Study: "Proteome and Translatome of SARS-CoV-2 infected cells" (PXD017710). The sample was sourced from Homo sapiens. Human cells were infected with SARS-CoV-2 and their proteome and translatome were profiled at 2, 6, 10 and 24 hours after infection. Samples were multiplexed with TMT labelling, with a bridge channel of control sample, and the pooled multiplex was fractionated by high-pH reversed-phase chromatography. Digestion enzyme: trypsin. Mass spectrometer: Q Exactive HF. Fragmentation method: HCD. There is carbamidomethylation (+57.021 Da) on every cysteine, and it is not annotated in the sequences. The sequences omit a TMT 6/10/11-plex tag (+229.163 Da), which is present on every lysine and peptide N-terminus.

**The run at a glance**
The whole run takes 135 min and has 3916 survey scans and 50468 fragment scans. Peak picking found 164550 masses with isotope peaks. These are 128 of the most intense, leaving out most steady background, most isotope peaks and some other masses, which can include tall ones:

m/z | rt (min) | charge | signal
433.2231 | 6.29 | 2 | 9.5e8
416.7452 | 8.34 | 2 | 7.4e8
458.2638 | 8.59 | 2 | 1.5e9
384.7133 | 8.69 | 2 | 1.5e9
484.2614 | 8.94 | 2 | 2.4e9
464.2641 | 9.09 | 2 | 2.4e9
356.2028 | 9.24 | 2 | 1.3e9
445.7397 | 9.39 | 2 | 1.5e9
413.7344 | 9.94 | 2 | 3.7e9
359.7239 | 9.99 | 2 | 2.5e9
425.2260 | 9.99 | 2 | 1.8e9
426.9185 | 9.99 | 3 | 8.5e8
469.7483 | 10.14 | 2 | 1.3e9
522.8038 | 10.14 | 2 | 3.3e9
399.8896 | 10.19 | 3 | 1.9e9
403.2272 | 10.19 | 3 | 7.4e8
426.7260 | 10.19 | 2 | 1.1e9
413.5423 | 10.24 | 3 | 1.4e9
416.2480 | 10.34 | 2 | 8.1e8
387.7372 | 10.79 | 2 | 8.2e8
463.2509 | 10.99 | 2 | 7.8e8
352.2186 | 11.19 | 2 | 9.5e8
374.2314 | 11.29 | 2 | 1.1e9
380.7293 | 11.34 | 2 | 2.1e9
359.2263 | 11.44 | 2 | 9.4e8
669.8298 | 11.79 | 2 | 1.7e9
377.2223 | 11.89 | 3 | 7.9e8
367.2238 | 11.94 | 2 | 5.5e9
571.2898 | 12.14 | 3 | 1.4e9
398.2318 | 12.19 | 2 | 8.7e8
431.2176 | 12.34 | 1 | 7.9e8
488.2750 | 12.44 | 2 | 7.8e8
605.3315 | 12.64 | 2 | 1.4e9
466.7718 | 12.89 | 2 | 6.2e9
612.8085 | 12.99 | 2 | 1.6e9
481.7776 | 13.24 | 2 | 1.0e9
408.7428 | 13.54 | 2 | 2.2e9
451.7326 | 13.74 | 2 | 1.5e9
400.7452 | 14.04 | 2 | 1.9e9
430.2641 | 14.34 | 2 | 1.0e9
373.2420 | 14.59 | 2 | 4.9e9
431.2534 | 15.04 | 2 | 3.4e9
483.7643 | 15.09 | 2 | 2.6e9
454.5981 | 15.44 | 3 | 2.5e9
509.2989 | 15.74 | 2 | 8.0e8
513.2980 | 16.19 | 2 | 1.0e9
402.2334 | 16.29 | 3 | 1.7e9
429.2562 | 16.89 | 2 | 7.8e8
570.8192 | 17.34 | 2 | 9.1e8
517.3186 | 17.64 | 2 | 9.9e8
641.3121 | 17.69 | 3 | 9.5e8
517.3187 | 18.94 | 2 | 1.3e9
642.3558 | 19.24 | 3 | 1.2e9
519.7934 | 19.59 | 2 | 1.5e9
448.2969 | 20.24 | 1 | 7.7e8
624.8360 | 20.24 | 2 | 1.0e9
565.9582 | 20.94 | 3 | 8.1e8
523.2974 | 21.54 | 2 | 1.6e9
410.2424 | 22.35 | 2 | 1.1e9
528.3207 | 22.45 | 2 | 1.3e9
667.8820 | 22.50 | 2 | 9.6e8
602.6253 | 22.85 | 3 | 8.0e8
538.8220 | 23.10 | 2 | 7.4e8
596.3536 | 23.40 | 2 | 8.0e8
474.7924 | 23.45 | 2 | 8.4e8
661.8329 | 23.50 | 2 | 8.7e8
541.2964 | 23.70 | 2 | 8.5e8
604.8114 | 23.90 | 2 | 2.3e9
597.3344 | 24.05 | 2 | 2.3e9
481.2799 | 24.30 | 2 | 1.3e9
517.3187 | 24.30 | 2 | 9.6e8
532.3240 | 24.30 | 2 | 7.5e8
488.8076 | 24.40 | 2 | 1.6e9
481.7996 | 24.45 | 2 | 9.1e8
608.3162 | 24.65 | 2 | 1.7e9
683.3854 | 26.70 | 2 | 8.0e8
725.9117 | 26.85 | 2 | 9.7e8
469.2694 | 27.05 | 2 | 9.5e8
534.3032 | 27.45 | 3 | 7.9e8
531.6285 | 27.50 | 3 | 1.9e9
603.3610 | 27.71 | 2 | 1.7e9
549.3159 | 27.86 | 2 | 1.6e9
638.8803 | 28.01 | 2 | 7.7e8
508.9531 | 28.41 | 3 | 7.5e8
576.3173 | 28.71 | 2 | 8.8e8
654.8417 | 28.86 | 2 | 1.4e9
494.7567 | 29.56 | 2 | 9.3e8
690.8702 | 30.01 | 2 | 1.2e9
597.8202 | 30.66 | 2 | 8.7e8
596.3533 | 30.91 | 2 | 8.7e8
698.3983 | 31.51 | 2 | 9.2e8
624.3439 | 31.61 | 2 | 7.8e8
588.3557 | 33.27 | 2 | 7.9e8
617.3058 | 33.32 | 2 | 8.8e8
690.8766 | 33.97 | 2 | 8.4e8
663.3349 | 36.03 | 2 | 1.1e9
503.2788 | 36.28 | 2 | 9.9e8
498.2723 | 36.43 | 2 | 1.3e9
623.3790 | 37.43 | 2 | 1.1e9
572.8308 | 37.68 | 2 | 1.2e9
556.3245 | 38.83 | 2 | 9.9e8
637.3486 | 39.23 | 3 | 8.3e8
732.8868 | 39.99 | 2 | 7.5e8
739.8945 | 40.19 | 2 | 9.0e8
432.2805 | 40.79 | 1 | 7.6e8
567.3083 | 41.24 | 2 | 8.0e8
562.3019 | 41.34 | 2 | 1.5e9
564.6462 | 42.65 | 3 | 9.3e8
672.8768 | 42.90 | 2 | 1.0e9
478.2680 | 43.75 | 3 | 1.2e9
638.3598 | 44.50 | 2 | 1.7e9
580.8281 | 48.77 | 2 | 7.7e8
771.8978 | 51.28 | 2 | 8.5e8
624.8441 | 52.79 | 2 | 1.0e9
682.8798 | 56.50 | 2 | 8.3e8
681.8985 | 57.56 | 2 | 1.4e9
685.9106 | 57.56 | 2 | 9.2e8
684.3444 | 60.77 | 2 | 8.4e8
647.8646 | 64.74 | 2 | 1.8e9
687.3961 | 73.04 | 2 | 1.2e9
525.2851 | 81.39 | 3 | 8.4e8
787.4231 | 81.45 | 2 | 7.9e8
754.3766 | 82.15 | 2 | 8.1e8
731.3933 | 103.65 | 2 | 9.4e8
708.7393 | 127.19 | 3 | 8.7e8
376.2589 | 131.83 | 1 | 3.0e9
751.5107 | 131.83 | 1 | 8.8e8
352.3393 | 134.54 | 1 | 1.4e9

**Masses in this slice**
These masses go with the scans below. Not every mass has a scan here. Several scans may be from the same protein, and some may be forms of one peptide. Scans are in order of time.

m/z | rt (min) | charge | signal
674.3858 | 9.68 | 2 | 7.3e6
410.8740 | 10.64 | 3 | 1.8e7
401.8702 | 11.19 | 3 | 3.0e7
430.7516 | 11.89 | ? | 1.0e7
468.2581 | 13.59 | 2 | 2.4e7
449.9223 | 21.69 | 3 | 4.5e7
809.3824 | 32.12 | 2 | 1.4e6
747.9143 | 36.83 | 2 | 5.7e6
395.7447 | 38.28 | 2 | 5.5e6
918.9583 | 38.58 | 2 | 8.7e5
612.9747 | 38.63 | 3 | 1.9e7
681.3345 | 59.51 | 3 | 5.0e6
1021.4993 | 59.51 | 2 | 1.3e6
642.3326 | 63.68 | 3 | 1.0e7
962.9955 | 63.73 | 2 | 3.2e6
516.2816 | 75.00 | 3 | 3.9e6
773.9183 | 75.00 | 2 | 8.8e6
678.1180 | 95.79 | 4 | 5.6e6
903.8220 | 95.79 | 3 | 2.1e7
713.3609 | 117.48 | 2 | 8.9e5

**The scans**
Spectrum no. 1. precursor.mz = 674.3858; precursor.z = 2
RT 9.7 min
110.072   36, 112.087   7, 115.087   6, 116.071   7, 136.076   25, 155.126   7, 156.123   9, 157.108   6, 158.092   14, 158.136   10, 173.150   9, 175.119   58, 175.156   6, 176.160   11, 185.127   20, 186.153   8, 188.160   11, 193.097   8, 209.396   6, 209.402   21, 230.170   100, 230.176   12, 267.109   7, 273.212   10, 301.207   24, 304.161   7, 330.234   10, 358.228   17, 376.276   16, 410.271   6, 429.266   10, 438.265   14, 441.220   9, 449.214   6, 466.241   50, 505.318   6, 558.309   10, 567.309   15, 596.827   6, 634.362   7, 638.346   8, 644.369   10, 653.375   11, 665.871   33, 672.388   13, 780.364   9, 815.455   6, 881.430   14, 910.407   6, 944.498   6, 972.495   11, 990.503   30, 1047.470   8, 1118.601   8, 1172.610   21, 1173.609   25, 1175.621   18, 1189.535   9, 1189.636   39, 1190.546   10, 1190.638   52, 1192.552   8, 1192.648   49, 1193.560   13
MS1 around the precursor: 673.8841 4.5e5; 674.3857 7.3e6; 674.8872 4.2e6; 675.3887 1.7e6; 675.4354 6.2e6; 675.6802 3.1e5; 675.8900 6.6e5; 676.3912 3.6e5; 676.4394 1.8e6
Candidate sequences:
- QAEREEK (high, 90%)
From: Small nuclear ribonucleoprotein-associated proteins B and B' (SNRPB, P14678)
Peak assignments:
  112.087 imm. R-NH3
  230.170 cleaved tag
  330.234 a1
  358.228 b1
  376.276 y1
  429.266 b2
  505.318 y2
  558.309 b3
  634.362 y3
  665.871 precursor-NH3 2+
  944.498 a6
  972.495 b6

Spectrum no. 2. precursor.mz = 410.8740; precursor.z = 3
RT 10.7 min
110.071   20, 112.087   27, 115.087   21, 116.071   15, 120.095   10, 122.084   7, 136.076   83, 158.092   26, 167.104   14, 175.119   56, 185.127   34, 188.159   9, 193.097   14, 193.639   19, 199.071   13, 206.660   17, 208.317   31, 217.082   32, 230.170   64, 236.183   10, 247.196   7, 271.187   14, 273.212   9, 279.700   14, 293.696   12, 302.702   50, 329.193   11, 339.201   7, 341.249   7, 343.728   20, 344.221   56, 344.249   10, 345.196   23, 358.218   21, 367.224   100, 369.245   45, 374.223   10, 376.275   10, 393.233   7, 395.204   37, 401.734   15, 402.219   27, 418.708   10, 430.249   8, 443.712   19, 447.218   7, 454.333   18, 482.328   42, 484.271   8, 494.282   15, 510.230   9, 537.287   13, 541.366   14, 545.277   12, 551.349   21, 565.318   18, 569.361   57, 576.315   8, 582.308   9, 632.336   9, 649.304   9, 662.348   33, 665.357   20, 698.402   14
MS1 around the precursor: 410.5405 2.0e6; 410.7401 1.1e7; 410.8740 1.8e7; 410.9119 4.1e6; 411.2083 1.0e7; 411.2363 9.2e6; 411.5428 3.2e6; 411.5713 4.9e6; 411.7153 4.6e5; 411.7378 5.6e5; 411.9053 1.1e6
Candidate sequences:
- DGYRDGYR (very high, 99%)
From: Eukaryotic translation initiation factor 4B (EIF4B, P23588)
Peak assignments:
  112.087 imm. R-NH3
  136.076 imm. Y
  158.092 y1-NH3
  175.119 y1
  230.170 cleaved tag
  345.196 b1
  374.223 a2
  395.204 y3
  402.219 b2
  418.708 b5 2+
  443.712 y7 2+
  447.218 b6 2+
  510.230 y4
  537.287 a3
  649.304 y5-NH3

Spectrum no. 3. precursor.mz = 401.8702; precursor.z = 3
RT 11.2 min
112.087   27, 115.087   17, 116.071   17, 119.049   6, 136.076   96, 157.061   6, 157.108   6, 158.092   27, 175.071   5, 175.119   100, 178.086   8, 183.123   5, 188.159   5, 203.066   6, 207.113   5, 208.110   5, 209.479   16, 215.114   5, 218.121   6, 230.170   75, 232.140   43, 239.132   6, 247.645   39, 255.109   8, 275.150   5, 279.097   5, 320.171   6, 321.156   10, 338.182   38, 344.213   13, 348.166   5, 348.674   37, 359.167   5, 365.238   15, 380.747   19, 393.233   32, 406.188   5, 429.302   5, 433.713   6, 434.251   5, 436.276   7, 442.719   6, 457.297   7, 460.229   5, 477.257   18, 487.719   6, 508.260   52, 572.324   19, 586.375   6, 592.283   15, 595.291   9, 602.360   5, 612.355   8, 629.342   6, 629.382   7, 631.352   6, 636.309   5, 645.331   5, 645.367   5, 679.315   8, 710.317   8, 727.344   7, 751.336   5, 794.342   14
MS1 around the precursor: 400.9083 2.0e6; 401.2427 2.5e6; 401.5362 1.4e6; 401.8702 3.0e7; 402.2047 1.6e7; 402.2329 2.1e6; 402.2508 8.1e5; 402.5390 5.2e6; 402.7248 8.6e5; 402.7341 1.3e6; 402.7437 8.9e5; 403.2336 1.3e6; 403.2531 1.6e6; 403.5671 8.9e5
Candidate sequences:
- YDSDRYR (very high, 99%)
From: Eukaryotic translation initiation factor 4B (EIF4B, P23588)
Peak assignments:
  112.087 imm. R-NH3
  136.076 imm. Y
  157.108 y1-H2O
  158.092 y1-NH3
  175.071 DS-CO internal
  175.119 y1
  203.066 DS internal
  230.170 cleaved tag
  239.132 y3-NH3 2+
  247.645 y3 2+
  320.171 y2-H2O
  321.156 y2-NH3
  338.182 y2
  348.674 y5 2+
  359.167 SDR internal
  365.238 a1
  393.233 b1
  406.188 y6 2+
  433.713 b5 2+
  477.257 y3-NH3
  508.260 b2
  592.283 y4-NH3
  595.291 b3
  679.315 y5-NH3
  710.317 b4
  794.342 y6-NH3

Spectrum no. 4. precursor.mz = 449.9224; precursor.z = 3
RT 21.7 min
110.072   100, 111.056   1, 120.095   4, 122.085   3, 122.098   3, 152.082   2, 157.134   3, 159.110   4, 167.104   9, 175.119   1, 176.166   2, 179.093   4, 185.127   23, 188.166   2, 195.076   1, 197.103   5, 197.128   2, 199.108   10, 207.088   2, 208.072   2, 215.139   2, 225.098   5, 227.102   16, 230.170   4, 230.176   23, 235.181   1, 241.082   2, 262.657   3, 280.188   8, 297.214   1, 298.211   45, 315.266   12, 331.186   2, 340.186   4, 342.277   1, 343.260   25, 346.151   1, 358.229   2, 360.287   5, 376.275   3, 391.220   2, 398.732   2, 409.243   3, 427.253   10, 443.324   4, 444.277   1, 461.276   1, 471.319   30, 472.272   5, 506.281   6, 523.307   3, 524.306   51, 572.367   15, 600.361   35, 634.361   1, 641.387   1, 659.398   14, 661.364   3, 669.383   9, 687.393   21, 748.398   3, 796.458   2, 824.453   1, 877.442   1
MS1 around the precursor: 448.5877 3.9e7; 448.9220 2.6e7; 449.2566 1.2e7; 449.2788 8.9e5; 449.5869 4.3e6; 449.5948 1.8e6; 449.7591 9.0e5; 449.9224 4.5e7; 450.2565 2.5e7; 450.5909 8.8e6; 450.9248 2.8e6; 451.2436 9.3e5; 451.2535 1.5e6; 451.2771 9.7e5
Candidate sequences:
- LQEENEK (moderate, 70%)
- IQEEENK (very low, 10%)
From: Leucine zipper transcription factor-like protein 1 (LZTFL1, Q9NQ48) (or a close relative), if the peptide is right
Peak assignments, taking the likeliest candidate:
  230.170 cleaved tag
  315.266 a1
  343.260 b1
  376.275 y1
  443.324 a2
  471.319 b2
  572.367 a3
  600.361 b3
  748.398 y4
  877.442 y5

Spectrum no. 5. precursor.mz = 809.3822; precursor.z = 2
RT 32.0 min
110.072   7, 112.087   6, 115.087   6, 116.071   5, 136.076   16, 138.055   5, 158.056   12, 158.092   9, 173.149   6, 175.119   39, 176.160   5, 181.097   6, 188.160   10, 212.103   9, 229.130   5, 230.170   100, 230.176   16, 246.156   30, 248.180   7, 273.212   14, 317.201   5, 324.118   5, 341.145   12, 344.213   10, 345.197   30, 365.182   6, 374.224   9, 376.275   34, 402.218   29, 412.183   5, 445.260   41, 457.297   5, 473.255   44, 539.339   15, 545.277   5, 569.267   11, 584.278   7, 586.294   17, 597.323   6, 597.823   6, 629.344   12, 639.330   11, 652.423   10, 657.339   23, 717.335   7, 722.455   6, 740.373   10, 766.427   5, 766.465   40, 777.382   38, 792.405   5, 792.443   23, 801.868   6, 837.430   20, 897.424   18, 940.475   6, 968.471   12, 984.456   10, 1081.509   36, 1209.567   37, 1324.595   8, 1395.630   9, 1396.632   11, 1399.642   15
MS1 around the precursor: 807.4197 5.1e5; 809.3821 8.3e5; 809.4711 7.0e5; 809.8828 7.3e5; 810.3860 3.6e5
Candidate sequences:
- DGAPSPM[Oxidation]MPNEAR (high, 95%)
- DGAPSPMM[Oxidation]PNEAR (very low, 5%)
From: DNA-directed RNA polymerase II subunit RPB2 (POLR2B, P30876)
Peak assignments, taking the likeliest candidate:
  112.087 imm. R-NH3
  158.092 y1-NH3
  175.119 y1
  229.130 y2-NH3
  230.170 cleaved tag
  246.156 y2
  317.201 a1
  341.145 PNE internal
  345.197 b1
  374.224 a2
  402.218 b2
  412.183 PNEA internal
  445.260 a3
  473.255 b3
  569.267 y5-NH3
  586.294 y5
  629.344 a5
  639.330 b5-H2O
  657.339 b5
  717.335 y6
  777.382 precursor-CH4SO 2+
  837.430 b7-CH4SO
  897.424 y8-CH4SO
  968.471 b8-CH4SO
  984.456 y9-CH4SO
  1081.509 y10-CH4SO
  1209.567 y12-CH4SO

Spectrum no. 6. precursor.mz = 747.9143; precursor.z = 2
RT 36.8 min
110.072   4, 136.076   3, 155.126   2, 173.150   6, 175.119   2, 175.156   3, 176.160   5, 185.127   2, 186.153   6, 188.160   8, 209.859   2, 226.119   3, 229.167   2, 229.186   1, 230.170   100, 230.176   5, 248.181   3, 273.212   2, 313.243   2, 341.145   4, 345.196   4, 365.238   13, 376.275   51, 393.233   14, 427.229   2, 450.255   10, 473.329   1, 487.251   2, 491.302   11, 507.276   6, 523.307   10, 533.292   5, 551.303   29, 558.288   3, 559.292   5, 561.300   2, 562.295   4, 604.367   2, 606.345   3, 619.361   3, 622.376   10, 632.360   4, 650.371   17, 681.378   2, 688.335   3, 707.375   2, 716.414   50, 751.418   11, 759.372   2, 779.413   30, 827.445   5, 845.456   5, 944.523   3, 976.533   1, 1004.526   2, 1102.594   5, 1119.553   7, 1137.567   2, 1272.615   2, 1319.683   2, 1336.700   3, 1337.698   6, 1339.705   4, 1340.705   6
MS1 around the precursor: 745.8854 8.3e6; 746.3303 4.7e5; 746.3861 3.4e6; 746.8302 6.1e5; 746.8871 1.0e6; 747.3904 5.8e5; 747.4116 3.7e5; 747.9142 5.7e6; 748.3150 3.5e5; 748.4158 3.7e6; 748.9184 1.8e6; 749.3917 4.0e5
Candidate sequences:
- YGTVEPQDK (very high, 99%)
From: Vacuolar protein sorting-associated protein 18 homolog (VPS18, Q9P253)
Peak assignments:
  136.076 imm. Y
  226.119 PQ internal
  230.170 cleaved tag
  341.145 PQD internal
  365.238 a1
  376.275 y1
  393.233 b1
  450.255 b2
  491.302 y2
  523.307 a3
  533.292 b3-H2O
  551.303 b3
  619.361 y3
  622.376 a4
  632.360 b4-H2O
  650.371 b4
  716.414 y4
  751.418 a5
  779.413 b5
  827.445 y5-H2O
  845.456 y5
  944.523 y6
  976.533 a7
  1004.526 b7
  1102.594 y8
  1119.553 b8

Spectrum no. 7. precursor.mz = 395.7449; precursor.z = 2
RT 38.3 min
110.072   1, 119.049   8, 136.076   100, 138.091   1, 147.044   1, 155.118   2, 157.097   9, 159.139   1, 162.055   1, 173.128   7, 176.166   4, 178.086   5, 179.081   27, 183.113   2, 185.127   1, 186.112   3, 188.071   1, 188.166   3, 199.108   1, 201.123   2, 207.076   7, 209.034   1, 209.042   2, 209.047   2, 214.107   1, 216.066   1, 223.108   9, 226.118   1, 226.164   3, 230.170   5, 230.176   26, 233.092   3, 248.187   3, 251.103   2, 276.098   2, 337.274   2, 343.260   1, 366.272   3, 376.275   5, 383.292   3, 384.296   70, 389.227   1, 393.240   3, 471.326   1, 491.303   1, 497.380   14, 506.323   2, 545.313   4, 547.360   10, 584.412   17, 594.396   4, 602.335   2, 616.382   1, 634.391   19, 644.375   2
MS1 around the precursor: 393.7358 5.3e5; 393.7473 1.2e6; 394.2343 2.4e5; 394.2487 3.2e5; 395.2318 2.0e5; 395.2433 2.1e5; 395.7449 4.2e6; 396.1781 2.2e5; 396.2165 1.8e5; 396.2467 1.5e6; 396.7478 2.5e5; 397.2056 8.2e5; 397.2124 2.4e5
Candidate sequences: unidentified

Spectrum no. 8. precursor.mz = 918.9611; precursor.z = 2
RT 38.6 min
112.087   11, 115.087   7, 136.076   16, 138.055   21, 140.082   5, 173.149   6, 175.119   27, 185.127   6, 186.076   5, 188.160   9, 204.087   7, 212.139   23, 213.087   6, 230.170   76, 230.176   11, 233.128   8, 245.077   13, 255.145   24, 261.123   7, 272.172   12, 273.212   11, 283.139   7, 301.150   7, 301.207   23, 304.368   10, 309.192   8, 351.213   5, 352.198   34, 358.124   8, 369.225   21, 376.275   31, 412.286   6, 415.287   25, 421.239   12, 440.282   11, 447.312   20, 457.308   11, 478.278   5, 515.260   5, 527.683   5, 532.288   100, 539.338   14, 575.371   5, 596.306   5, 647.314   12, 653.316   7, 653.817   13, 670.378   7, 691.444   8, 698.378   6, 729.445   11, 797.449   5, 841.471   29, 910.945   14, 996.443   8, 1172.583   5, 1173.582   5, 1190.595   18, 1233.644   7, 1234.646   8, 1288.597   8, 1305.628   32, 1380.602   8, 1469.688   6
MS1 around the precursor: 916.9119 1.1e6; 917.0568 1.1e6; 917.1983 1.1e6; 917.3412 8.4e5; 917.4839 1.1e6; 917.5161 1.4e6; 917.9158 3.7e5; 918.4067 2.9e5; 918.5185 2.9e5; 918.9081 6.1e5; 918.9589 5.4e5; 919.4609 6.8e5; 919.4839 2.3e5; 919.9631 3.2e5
Candidate sequences:
- ARPATDSFDDYPPR (very high, 99%)
From: Eukaryotic translation initiation factor 4B (EIF4B, P23588)
Peak assignments:
  112.087 imm. R-NH3
  136.076 imm. Y
  175.119 y1
  230.170 cleaved tag
  233.128 YP-CO internal
  255.145 y2-NH3
  261.123 YP internal
  272.172 y2
  273.212 a1
  301.207 b1
  351.213 y3-H2O
  352.198 y3-NH3
  369.225 y3
  440.282 b2-NH3
  457.308 b2
  515.260 y4-NH3
  532.288 y4
  647.314 y5
  653.316 b10 2+
  841.471 b6
  996.443 y8
  1172.583 b9-H2O
  1173.582 b9-NH3
  1190.595 b9
  1288.597 b10-NH3
  1305.628 b10
  1380.602 y12

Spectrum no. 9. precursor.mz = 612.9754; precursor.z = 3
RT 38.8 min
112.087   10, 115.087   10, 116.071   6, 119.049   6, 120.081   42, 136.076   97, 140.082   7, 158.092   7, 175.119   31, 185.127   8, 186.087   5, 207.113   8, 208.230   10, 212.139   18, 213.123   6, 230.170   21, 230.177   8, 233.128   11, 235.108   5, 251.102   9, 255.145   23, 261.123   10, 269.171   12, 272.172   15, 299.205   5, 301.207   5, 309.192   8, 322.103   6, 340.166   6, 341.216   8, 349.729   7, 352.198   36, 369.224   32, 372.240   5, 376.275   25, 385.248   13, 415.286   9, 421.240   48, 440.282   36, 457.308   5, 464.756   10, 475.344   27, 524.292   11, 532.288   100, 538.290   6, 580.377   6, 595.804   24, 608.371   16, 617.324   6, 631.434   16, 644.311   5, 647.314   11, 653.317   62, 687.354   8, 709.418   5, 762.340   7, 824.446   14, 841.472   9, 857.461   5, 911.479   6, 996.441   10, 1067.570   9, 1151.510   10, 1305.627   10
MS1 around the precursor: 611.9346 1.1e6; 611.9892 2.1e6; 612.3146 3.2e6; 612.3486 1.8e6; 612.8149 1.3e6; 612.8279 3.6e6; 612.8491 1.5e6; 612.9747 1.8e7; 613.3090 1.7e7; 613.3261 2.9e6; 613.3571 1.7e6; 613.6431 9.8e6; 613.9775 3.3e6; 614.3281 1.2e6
The same neutral mass as scan 8, in a different charge state and at about the same time. Recurring here: that scan's b10, b10 2+, y1, y2, y3, y4, y5 and y8.
Candidate sequences:
- ARPATDSFDDYPPR (very high, 99%)
From: Eukaryotic translation initiation factor 4B (EIF4B, P23588)
Peak assignments:
  112.087 imm. R-NH3
  120.081 imm. F
  136.076 imm. Y
  158.092 y1-NH3
  175.119 y1
  207.113 SF-CO internal
  230.170 cleaved tag
  233.128 YP-CO internal
  235.108 SF internal
  255.145 y2-NH3
  261.123 YP internal
  269.171 b3-NH3 2+
  272.172 y2
  301.207 b1
  352.198 y3-NH3
  369.224 y3
  421.240 b6 2+
  440.282 b2-NH3
  457.308 b2
  464.756 b7 2+
  532.288 y4
  538.290 b8 2+
  595.804 b9 2+
  608.371 b4-NH3
  644.311 b10-H2O 2+
  647.314 y5
  653.317 b10 2+
  709.418 b5-NH3
  762.340 y6
  824.446 b6-NH3
  841.472 b6
  911.479 b7-NH3
  996.441 y8
  1305.627 b10

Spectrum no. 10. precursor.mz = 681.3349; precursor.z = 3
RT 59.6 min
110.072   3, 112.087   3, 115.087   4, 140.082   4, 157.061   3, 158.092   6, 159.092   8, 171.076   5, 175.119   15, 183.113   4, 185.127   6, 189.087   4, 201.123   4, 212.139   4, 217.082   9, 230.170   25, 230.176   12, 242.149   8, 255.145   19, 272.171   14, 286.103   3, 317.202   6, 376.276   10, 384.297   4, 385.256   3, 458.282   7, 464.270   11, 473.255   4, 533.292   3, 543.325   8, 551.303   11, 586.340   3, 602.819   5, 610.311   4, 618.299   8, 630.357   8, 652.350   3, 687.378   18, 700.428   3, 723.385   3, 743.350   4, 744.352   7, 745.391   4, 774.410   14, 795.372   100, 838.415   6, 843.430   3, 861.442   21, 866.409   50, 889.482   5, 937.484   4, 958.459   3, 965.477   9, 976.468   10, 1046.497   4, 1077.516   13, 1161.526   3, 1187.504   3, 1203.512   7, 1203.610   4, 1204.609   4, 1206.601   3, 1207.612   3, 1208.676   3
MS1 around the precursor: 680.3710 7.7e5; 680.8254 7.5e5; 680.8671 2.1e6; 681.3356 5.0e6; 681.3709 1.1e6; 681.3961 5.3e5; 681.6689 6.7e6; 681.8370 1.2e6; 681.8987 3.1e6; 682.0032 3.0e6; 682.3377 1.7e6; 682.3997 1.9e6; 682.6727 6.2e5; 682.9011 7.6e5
Candidate sequences:
- SFSEDAVTDSSGSGTLPR (very high, 99%)
From: Inverted formin-2 (INF2, Q27J81)
Peak assignments:
  112.087 imm. R-NH3
  158.092 y1-NH3
  175.119 y1
  183.113 VT-H2O internal
  189.087 SE-CO internal
  201.123 VT internal
  217.082 SE internal
  230.170 cleaved tag
  255.145 y2-NH3
  272.171 y2
  317.202 b1
  385.256 y3
  464.270 b2
  533.292 b3-H2O
  543.325 y5
  551.303 b3
  630.357 y6
  687.378 y7
  774.410 y8
  795.372 b5
  838.415 a6
  843.430 y9-H2O
  861.442 y9
  866.409 b6
  937.484 a7
  958.459 y10-H2O
  965.477 b7
  976.468 y10
  1077.516 y11

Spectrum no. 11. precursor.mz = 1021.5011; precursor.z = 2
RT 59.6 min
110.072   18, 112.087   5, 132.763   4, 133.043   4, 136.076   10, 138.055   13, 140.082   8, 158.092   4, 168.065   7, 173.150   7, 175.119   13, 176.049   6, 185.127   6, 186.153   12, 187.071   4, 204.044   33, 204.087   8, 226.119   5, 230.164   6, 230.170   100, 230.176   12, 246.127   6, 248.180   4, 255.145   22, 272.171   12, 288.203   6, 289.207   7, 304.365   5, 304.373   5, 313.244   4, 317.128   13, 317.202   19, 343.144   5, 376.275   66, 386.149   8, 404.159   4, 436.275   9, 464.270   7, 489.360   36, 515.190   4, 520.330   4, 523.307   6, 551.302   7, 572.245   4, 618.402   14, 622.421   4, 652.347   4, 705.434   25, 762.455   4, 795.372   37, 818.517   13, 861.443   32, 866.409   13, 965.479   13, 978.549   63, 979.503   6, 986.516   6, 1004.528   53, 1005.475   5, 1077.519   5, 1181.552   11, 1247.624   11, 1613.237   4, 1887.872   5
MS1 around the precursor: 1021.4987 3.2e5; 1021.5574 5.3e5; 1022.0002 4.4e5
The same neutral mass as scan 10, at another charge and at about the same time. Recurring here: that scan's b3, b5, b6, b7, y1, y2, y9 and y11.
Candidate sequences:
- SFSEDAVTDSSGSGTLPR (very high, 99%)
From: Inverted formin-2 (INF2, Q27J81)
Peak assignments:
  112.087 imm. R-NH3
  158.092 y1-NH3
  175.119 y1
  230.170 cleaved tag
  255.145 y2-NH3
  272.171 y2
  289.207 a1
  317.202 b1
  436.275 a2
  464.270 b2
  523.307 a3
  551.302 b3
  795.372 b5
  861.443 y9
  866.409 b6
  965.479 b7
  1077.519 y11
  1181.552 b9
  1247.624 y13

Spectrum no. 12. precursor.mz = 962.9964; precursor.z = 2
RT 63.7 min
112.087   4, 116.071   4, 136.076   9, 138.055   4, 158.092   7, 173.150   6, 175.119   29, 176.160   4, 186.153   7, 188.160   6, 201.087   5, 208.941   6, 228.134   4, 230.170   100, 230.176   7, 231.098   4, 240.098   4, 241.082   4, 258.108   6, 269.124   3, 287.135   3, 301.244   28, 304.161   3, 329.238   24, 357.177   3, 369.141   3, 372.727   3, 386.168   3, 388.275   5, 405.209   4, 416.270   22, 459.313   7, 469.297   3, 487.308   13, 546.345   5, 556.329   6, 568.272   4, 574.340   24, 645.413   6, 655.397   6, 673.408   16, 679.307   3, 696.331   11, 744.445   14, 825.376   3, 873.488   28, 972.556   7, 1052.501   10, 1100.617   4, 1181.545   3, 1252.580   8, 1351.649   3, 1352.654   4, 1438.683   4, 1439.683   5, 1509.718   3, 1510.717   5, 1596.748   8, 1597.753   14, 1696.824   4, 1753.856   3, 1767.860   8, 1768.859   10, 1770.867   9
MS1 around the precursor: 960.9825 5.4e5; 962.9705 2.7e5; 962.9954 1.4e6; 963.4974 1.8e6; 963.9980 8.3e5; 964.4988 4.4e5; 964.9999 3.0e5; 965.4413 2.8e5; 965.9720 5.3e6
Candidate sequences:
- VSASVAEVQEQYTER (very high, 99%)
From: Inverted formin-2 (INF2, Q27J81)
Peak assignments:
  112.087 imm. R-NH3
  136.076 imm. Y
  158.092 y1-NH3
  175.119 y1
  201.087 AE internal
  228.134 VQ internal
  230.170 cleaved tag
  231.098 TE internal
  240.098 QE-H2O internal
  258.108 QE internal
  287.135 y2-NH3
  301.244 a1
  304.161 y2
  329.238 b1
  357.177 EVQ internal
  386.168 QEQ internal
  388.275 a2
  405.209 y3
  416.270 b2
  459.313 a3
  469.297 b3-H2O
  487.308 b3
  546.345 a4
  556.329 b4-H2O
  568.272 y4
  574.340 b4
  645.413 a5
  655.397 b5-H2O
  673.408 b5
  679.307 y5-NH3
  696.331 y5
  744.445 b6
  825.376 y6
  873.488 b7
  972.556 b8
  1052.501 y8
  1100.617 b9
  1181.545 y9
  1252.580 y10
  1351.649 y11
  1352.654 y11 iso1
  1438.683 y12
  1439.683 y12 iso1
  1509.718 y13
  1510.717 y13 iso1
  1596.748 y14
  1597.753 y14 iso1

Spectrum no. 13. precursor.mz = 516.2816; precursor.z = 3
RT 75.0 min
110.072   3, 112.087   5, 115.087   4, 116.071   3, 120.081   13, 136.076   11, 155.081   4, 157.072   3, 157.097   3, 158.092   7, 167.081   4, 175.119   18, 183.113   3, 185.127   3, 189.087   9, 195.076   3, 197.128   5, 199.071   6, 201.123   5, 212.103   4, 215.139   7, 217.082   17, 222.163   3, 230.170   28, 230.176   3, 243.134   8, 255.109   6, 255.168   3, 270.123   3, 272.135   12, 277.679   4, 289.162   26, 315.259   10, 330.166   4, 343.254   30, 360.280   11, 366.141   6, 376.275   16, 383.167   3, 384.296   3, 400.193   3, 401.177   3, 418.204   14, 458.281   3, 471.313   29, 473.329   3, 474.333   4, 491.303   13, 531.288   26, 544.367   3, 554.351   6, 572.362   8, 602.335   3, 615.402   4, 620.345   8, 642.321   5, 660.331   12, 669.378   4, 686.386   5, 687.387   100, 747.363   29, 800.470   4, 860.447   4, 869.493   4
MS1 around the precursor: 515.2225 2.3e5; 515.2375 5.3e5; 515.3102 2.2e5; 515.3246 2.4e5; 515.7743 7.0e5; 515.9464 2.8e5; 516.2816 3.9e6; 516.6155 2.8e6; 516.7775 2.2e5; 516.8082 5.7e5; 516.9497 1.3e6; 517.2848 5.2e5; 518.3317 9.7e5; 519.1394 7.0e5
Candidate sequences:
- LQTDISELENR (very high, 99%)
From: Leucine zipper transcription factor-like protein 1 (LZTFL1, Q9NQ48)
Peak assignments:
  112.087 imm. R-NH3
  158.092 y1-NH3
  175.119 y1
  183.113 IS-H2O internal
  189.087 TD-CO internal
  199.071 TD-H2O internal
  201.123 IS internal
  215.139 EL-CO internal
  217.082 TD internal
  230.170 cleaved tag
  243.134 EL internal
  272.135 y2-NH3
  289.162 y2
  315.259 a1
  330.166 TDI internal
  343.254 b1
  400.193 y3-H2O
  401.177 y3-NH3
  418.204 y3
  471.313 b2
  531.288 y4
  544.367 a3
  554.351 b3-H2O
  572.362 b3
  642.321 y5-H2O
  660.331 y5
  669.378 b4-H2O
  687.387 b4
  747.363 y6
  800.470 b5
  860.447 y7
  869.493 b6-H2O

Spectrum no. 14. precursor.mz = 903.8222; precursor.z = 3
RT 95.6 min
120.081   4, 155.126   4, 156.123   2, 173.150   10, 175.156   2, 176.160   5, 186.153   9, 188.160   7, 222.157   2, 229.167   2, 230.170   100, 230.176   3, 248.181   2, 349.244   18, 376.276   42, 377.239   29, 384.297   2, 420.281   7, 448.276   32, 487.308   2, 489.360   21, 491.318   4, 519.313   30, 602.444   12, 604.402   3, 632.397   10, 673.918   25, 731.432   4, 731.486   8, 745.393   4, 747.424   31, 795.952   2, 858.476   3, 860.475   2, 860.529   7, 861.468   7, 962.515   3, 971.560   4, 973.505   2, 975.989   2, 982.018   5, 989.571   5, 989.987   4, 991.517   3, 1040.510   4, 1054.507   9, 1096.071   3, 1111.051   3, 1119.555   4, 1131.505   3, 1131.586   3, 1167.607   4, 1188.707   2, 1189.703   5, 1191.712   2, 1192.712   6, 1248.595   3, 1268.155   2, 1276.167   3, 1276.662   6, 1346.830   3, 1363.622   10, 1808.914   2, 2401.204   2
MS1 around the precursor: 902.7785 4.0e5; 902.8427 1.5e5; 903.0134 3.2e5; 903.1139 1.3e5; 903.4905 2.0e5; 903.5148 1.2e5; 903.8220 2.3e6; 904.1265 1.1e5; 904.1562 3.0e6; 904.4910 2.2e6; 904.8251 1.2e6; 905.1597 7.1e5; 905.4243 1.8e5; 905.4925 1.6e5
Candidate sequences:
- FAALDNEEEDKEEEIIK (very high, 99%)
From: ATP-binding cassette sub-family F member 1 (ABCF1, Q8NE71)
Peak assignments:
  120.081 imm. F
  230.170 cleaved tag
  349.244 a1
  376.276 y1
  377.239 b1
  420.281 a2
  448.276 b2
  487.308 KE internal
  489.360 y2
  491.318 a3
  519.313 b3
  602.444 y3
  604.402 a4
  632.397 b4
  673.918 y7 2+
  731.432 y8 2+
  731.486 y4
  745.393 KEEE internal
  747.424 b5
  795.952 y9 2+
  860.475 y10 2+
  860.529 y5
  861.468 b6
  971.560 y6-H2O
  973.505 y12-NH3 2+
  982.018 y12 2+
  989.571 y6
  989.987 b13 2+
  1054.507 b14 2+
  1096.071 y14 2+
  1111.051 b15 2+
  1119.555 b8
  1131.586 y15 2+
  1248.595 b9
  1346.830 y7
  1363.622 b10

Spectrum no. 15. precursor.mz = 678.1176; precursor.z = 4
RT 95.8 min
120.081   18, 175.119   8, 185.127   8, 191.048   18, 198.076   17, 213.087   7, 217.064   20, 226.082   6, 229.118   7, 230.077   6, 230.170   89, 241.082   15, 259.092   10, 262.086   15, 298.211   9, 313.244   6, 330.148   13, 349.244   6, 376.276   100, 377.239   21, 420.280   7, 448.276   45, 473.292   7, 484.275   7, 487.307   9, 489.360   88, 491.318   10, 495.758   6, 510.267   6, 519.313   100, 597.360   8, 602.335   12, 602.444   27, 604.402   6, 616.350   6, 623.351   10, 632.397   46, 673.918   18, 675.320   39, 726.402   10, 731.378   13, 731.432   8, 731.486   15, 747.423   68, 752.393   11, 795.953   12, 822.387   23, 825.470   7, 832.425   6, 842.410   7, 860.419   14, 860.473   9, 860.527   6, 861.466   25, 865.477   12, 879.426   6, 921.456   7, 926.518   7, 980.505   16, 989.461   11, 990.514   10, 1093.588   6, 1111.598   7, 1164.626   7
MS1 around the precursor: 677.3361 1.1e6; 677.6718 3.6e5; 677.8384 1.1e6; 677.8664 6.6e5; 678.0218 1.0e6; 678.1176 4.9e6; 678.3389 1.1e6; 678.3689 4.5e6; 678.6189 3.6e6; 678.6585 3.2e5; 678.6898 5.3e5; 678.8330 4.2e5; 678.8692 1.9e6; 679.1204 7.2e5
Same neutral mass as scan 14, in a different charge state and at about the same time. Recurring here: scan 14's y2, y3, y4, y5, y7 2+, y8 2+, y9 2+ and y10 2+.
Candidate sequences:
- FAALDNEEEDKEEEIIK (very high, 99%)
From: ATP-binding cassette sub-family F member 1 (ABCF1, Q8NE71)
Peak assignments:
  120.081 imm. F
  185.127 AL internal
  229.118 LD internal
  230.077 DN internal
  230.170 cleaved tag
  241.082 EE-H2O internal
  259.092 EE internal
  349.244 a1
  376.276 y1
  377.239 b1
  420.280 a2
  448.276 b2
  473.292 DK internal
  487.307 KE internal
  489.360 y2
  491.318 a3
  519.313 b3
  602.335 EDK internal
  602.444 y3
  604.402 a4
  616.350 KEE internal
  632.397 b4
  673.918 y7 2+
  731.378 EEDK internal
  731.432 y8 2+
  731.486 y4
  747.423 b5
  795.953 y9 2+
  860.473 y10 2+
  860.527 y5
  861.466 b6
  990.514 b7

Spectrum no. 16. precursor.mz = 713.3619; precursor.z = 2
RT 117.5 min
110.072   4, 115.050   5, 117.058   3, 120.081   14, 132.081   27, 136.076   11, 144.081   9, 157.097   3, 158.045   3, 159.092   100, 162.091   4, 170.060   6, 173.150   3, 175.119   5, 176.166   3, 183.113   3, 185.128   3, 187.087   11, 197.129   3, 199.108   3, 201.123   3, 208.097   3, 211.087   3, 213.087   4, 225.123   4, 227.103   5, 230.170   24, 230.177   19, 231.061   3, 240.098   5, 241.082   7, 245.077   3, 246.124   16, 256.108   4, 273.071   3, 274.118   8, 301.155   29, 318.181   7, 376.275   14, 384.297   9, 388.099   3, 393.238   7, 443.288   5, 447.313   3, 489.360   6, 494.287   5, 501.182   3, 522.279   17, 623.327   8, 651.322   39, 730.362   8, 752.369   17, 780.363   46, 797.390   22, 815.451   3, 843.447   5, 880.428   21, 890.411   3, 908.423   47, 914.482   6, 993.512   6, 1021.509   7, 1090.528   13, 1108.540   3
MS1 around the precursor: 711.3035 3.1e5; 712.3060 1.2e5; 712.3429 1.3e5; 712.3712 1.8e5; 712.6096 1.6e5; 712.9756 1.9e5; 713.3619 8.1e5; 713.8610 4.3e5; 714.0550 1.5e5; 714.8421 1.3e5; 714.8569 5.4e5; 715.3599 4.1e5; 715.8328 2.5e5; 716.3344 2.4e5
Candidate sequences:
- YEEEQLSWL (very high, 99%)
From: Vacuolar protein sorting-associated protein 18 homolog (VPS18, Q9P253)
Peak assignments:
  136.076 imm. Y
  159.092 imm. W
  183.113 LS-H2O internal
  201.123 LS internal
  230.170 cleaved tag
  246.124 SW-CO internal
  256.108 SW-H2O internal
  274.118 SW internal
  318.181 y2
  393.238 b1
  494.287 a2
  522.279 b2
  623.327 a3
  651.322 b3
  752.369 a4
  780.363 b4
  880.428 a5
  890.411 b5-H2O
  908.423 b5
  993.512 a6
  1021.509 b6
  1090.528 b7-H2O
  1108.540 b7

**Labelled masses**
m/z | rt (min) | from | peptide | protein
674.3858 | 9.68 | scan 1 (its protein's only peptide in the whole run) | QAEREEK | SNRPB (rests on one peptide)
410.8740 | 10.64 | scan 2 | DGYRDGYR | EIF4B
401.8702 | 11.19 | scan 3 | YDSDRYR | EIF4B
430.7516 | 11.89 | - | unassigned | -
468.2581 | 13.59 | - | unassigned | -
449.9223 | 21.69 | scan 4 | LQEENEK (uncertain) | LZTFL1 (or a close relative), if the peptide is right
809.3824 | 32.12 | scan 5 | DGAPSPM[Oxidation]MPNEAR (site uncertain) | POLR2B
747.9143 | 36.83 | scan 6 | YGTVEPQDK | VPS18
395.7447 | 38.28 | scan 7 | unassigned | -
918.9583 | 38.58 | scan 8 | ARPATDSFDDYPPR | EIF4B
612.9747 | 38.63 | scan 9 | ARPATDSFDDYPPR | EIF4B
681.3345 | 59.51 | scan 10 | SFSEDAVTDSSGSGTLPR | INF2
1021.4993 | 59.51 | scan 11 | SFSEDAVTDSSGSGTLPR | INF2
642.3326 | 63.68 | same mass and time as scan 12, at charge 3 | VSASVAEVQEQYTER | INF2
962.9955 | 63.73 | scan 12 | VSASVAEVQEQYTER | INF2
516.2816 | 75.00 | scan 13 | LQTDISELENR | LZTFL1
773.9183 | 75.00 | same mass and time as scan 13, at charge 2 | LQTDISELENR | LZTFL1
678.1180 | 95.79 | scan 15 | FAALDNEEEDKEEEIIK | ABCF1
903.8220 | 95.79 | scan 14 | FAALDNEEEDKEEEIIK | ABCF1
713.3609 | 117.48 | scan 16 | YEEEQLSWL | VPS18

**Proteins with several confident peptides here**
- Scans 2, 3, 8 and 9: 3 peptides of Eukaryotic translation initiation factor 4B (EIF4B, P23588). These scans cover residues 201-214 and 228-242 of its 611 residues.
- Scans 6 and 16: 2 peptides of Vacuolar protein sorting-associated protein 18 homolog (VPS18, Q9P253). These scans cover residues 844-852 and 965-973 of its 973 residues.
- Scans 10, 11 and 12: 2 peptides of Inverted formin-2 (INF2, Q27J81). These scans cover residues 854-868 and 1192-1209 of its 1249 residues.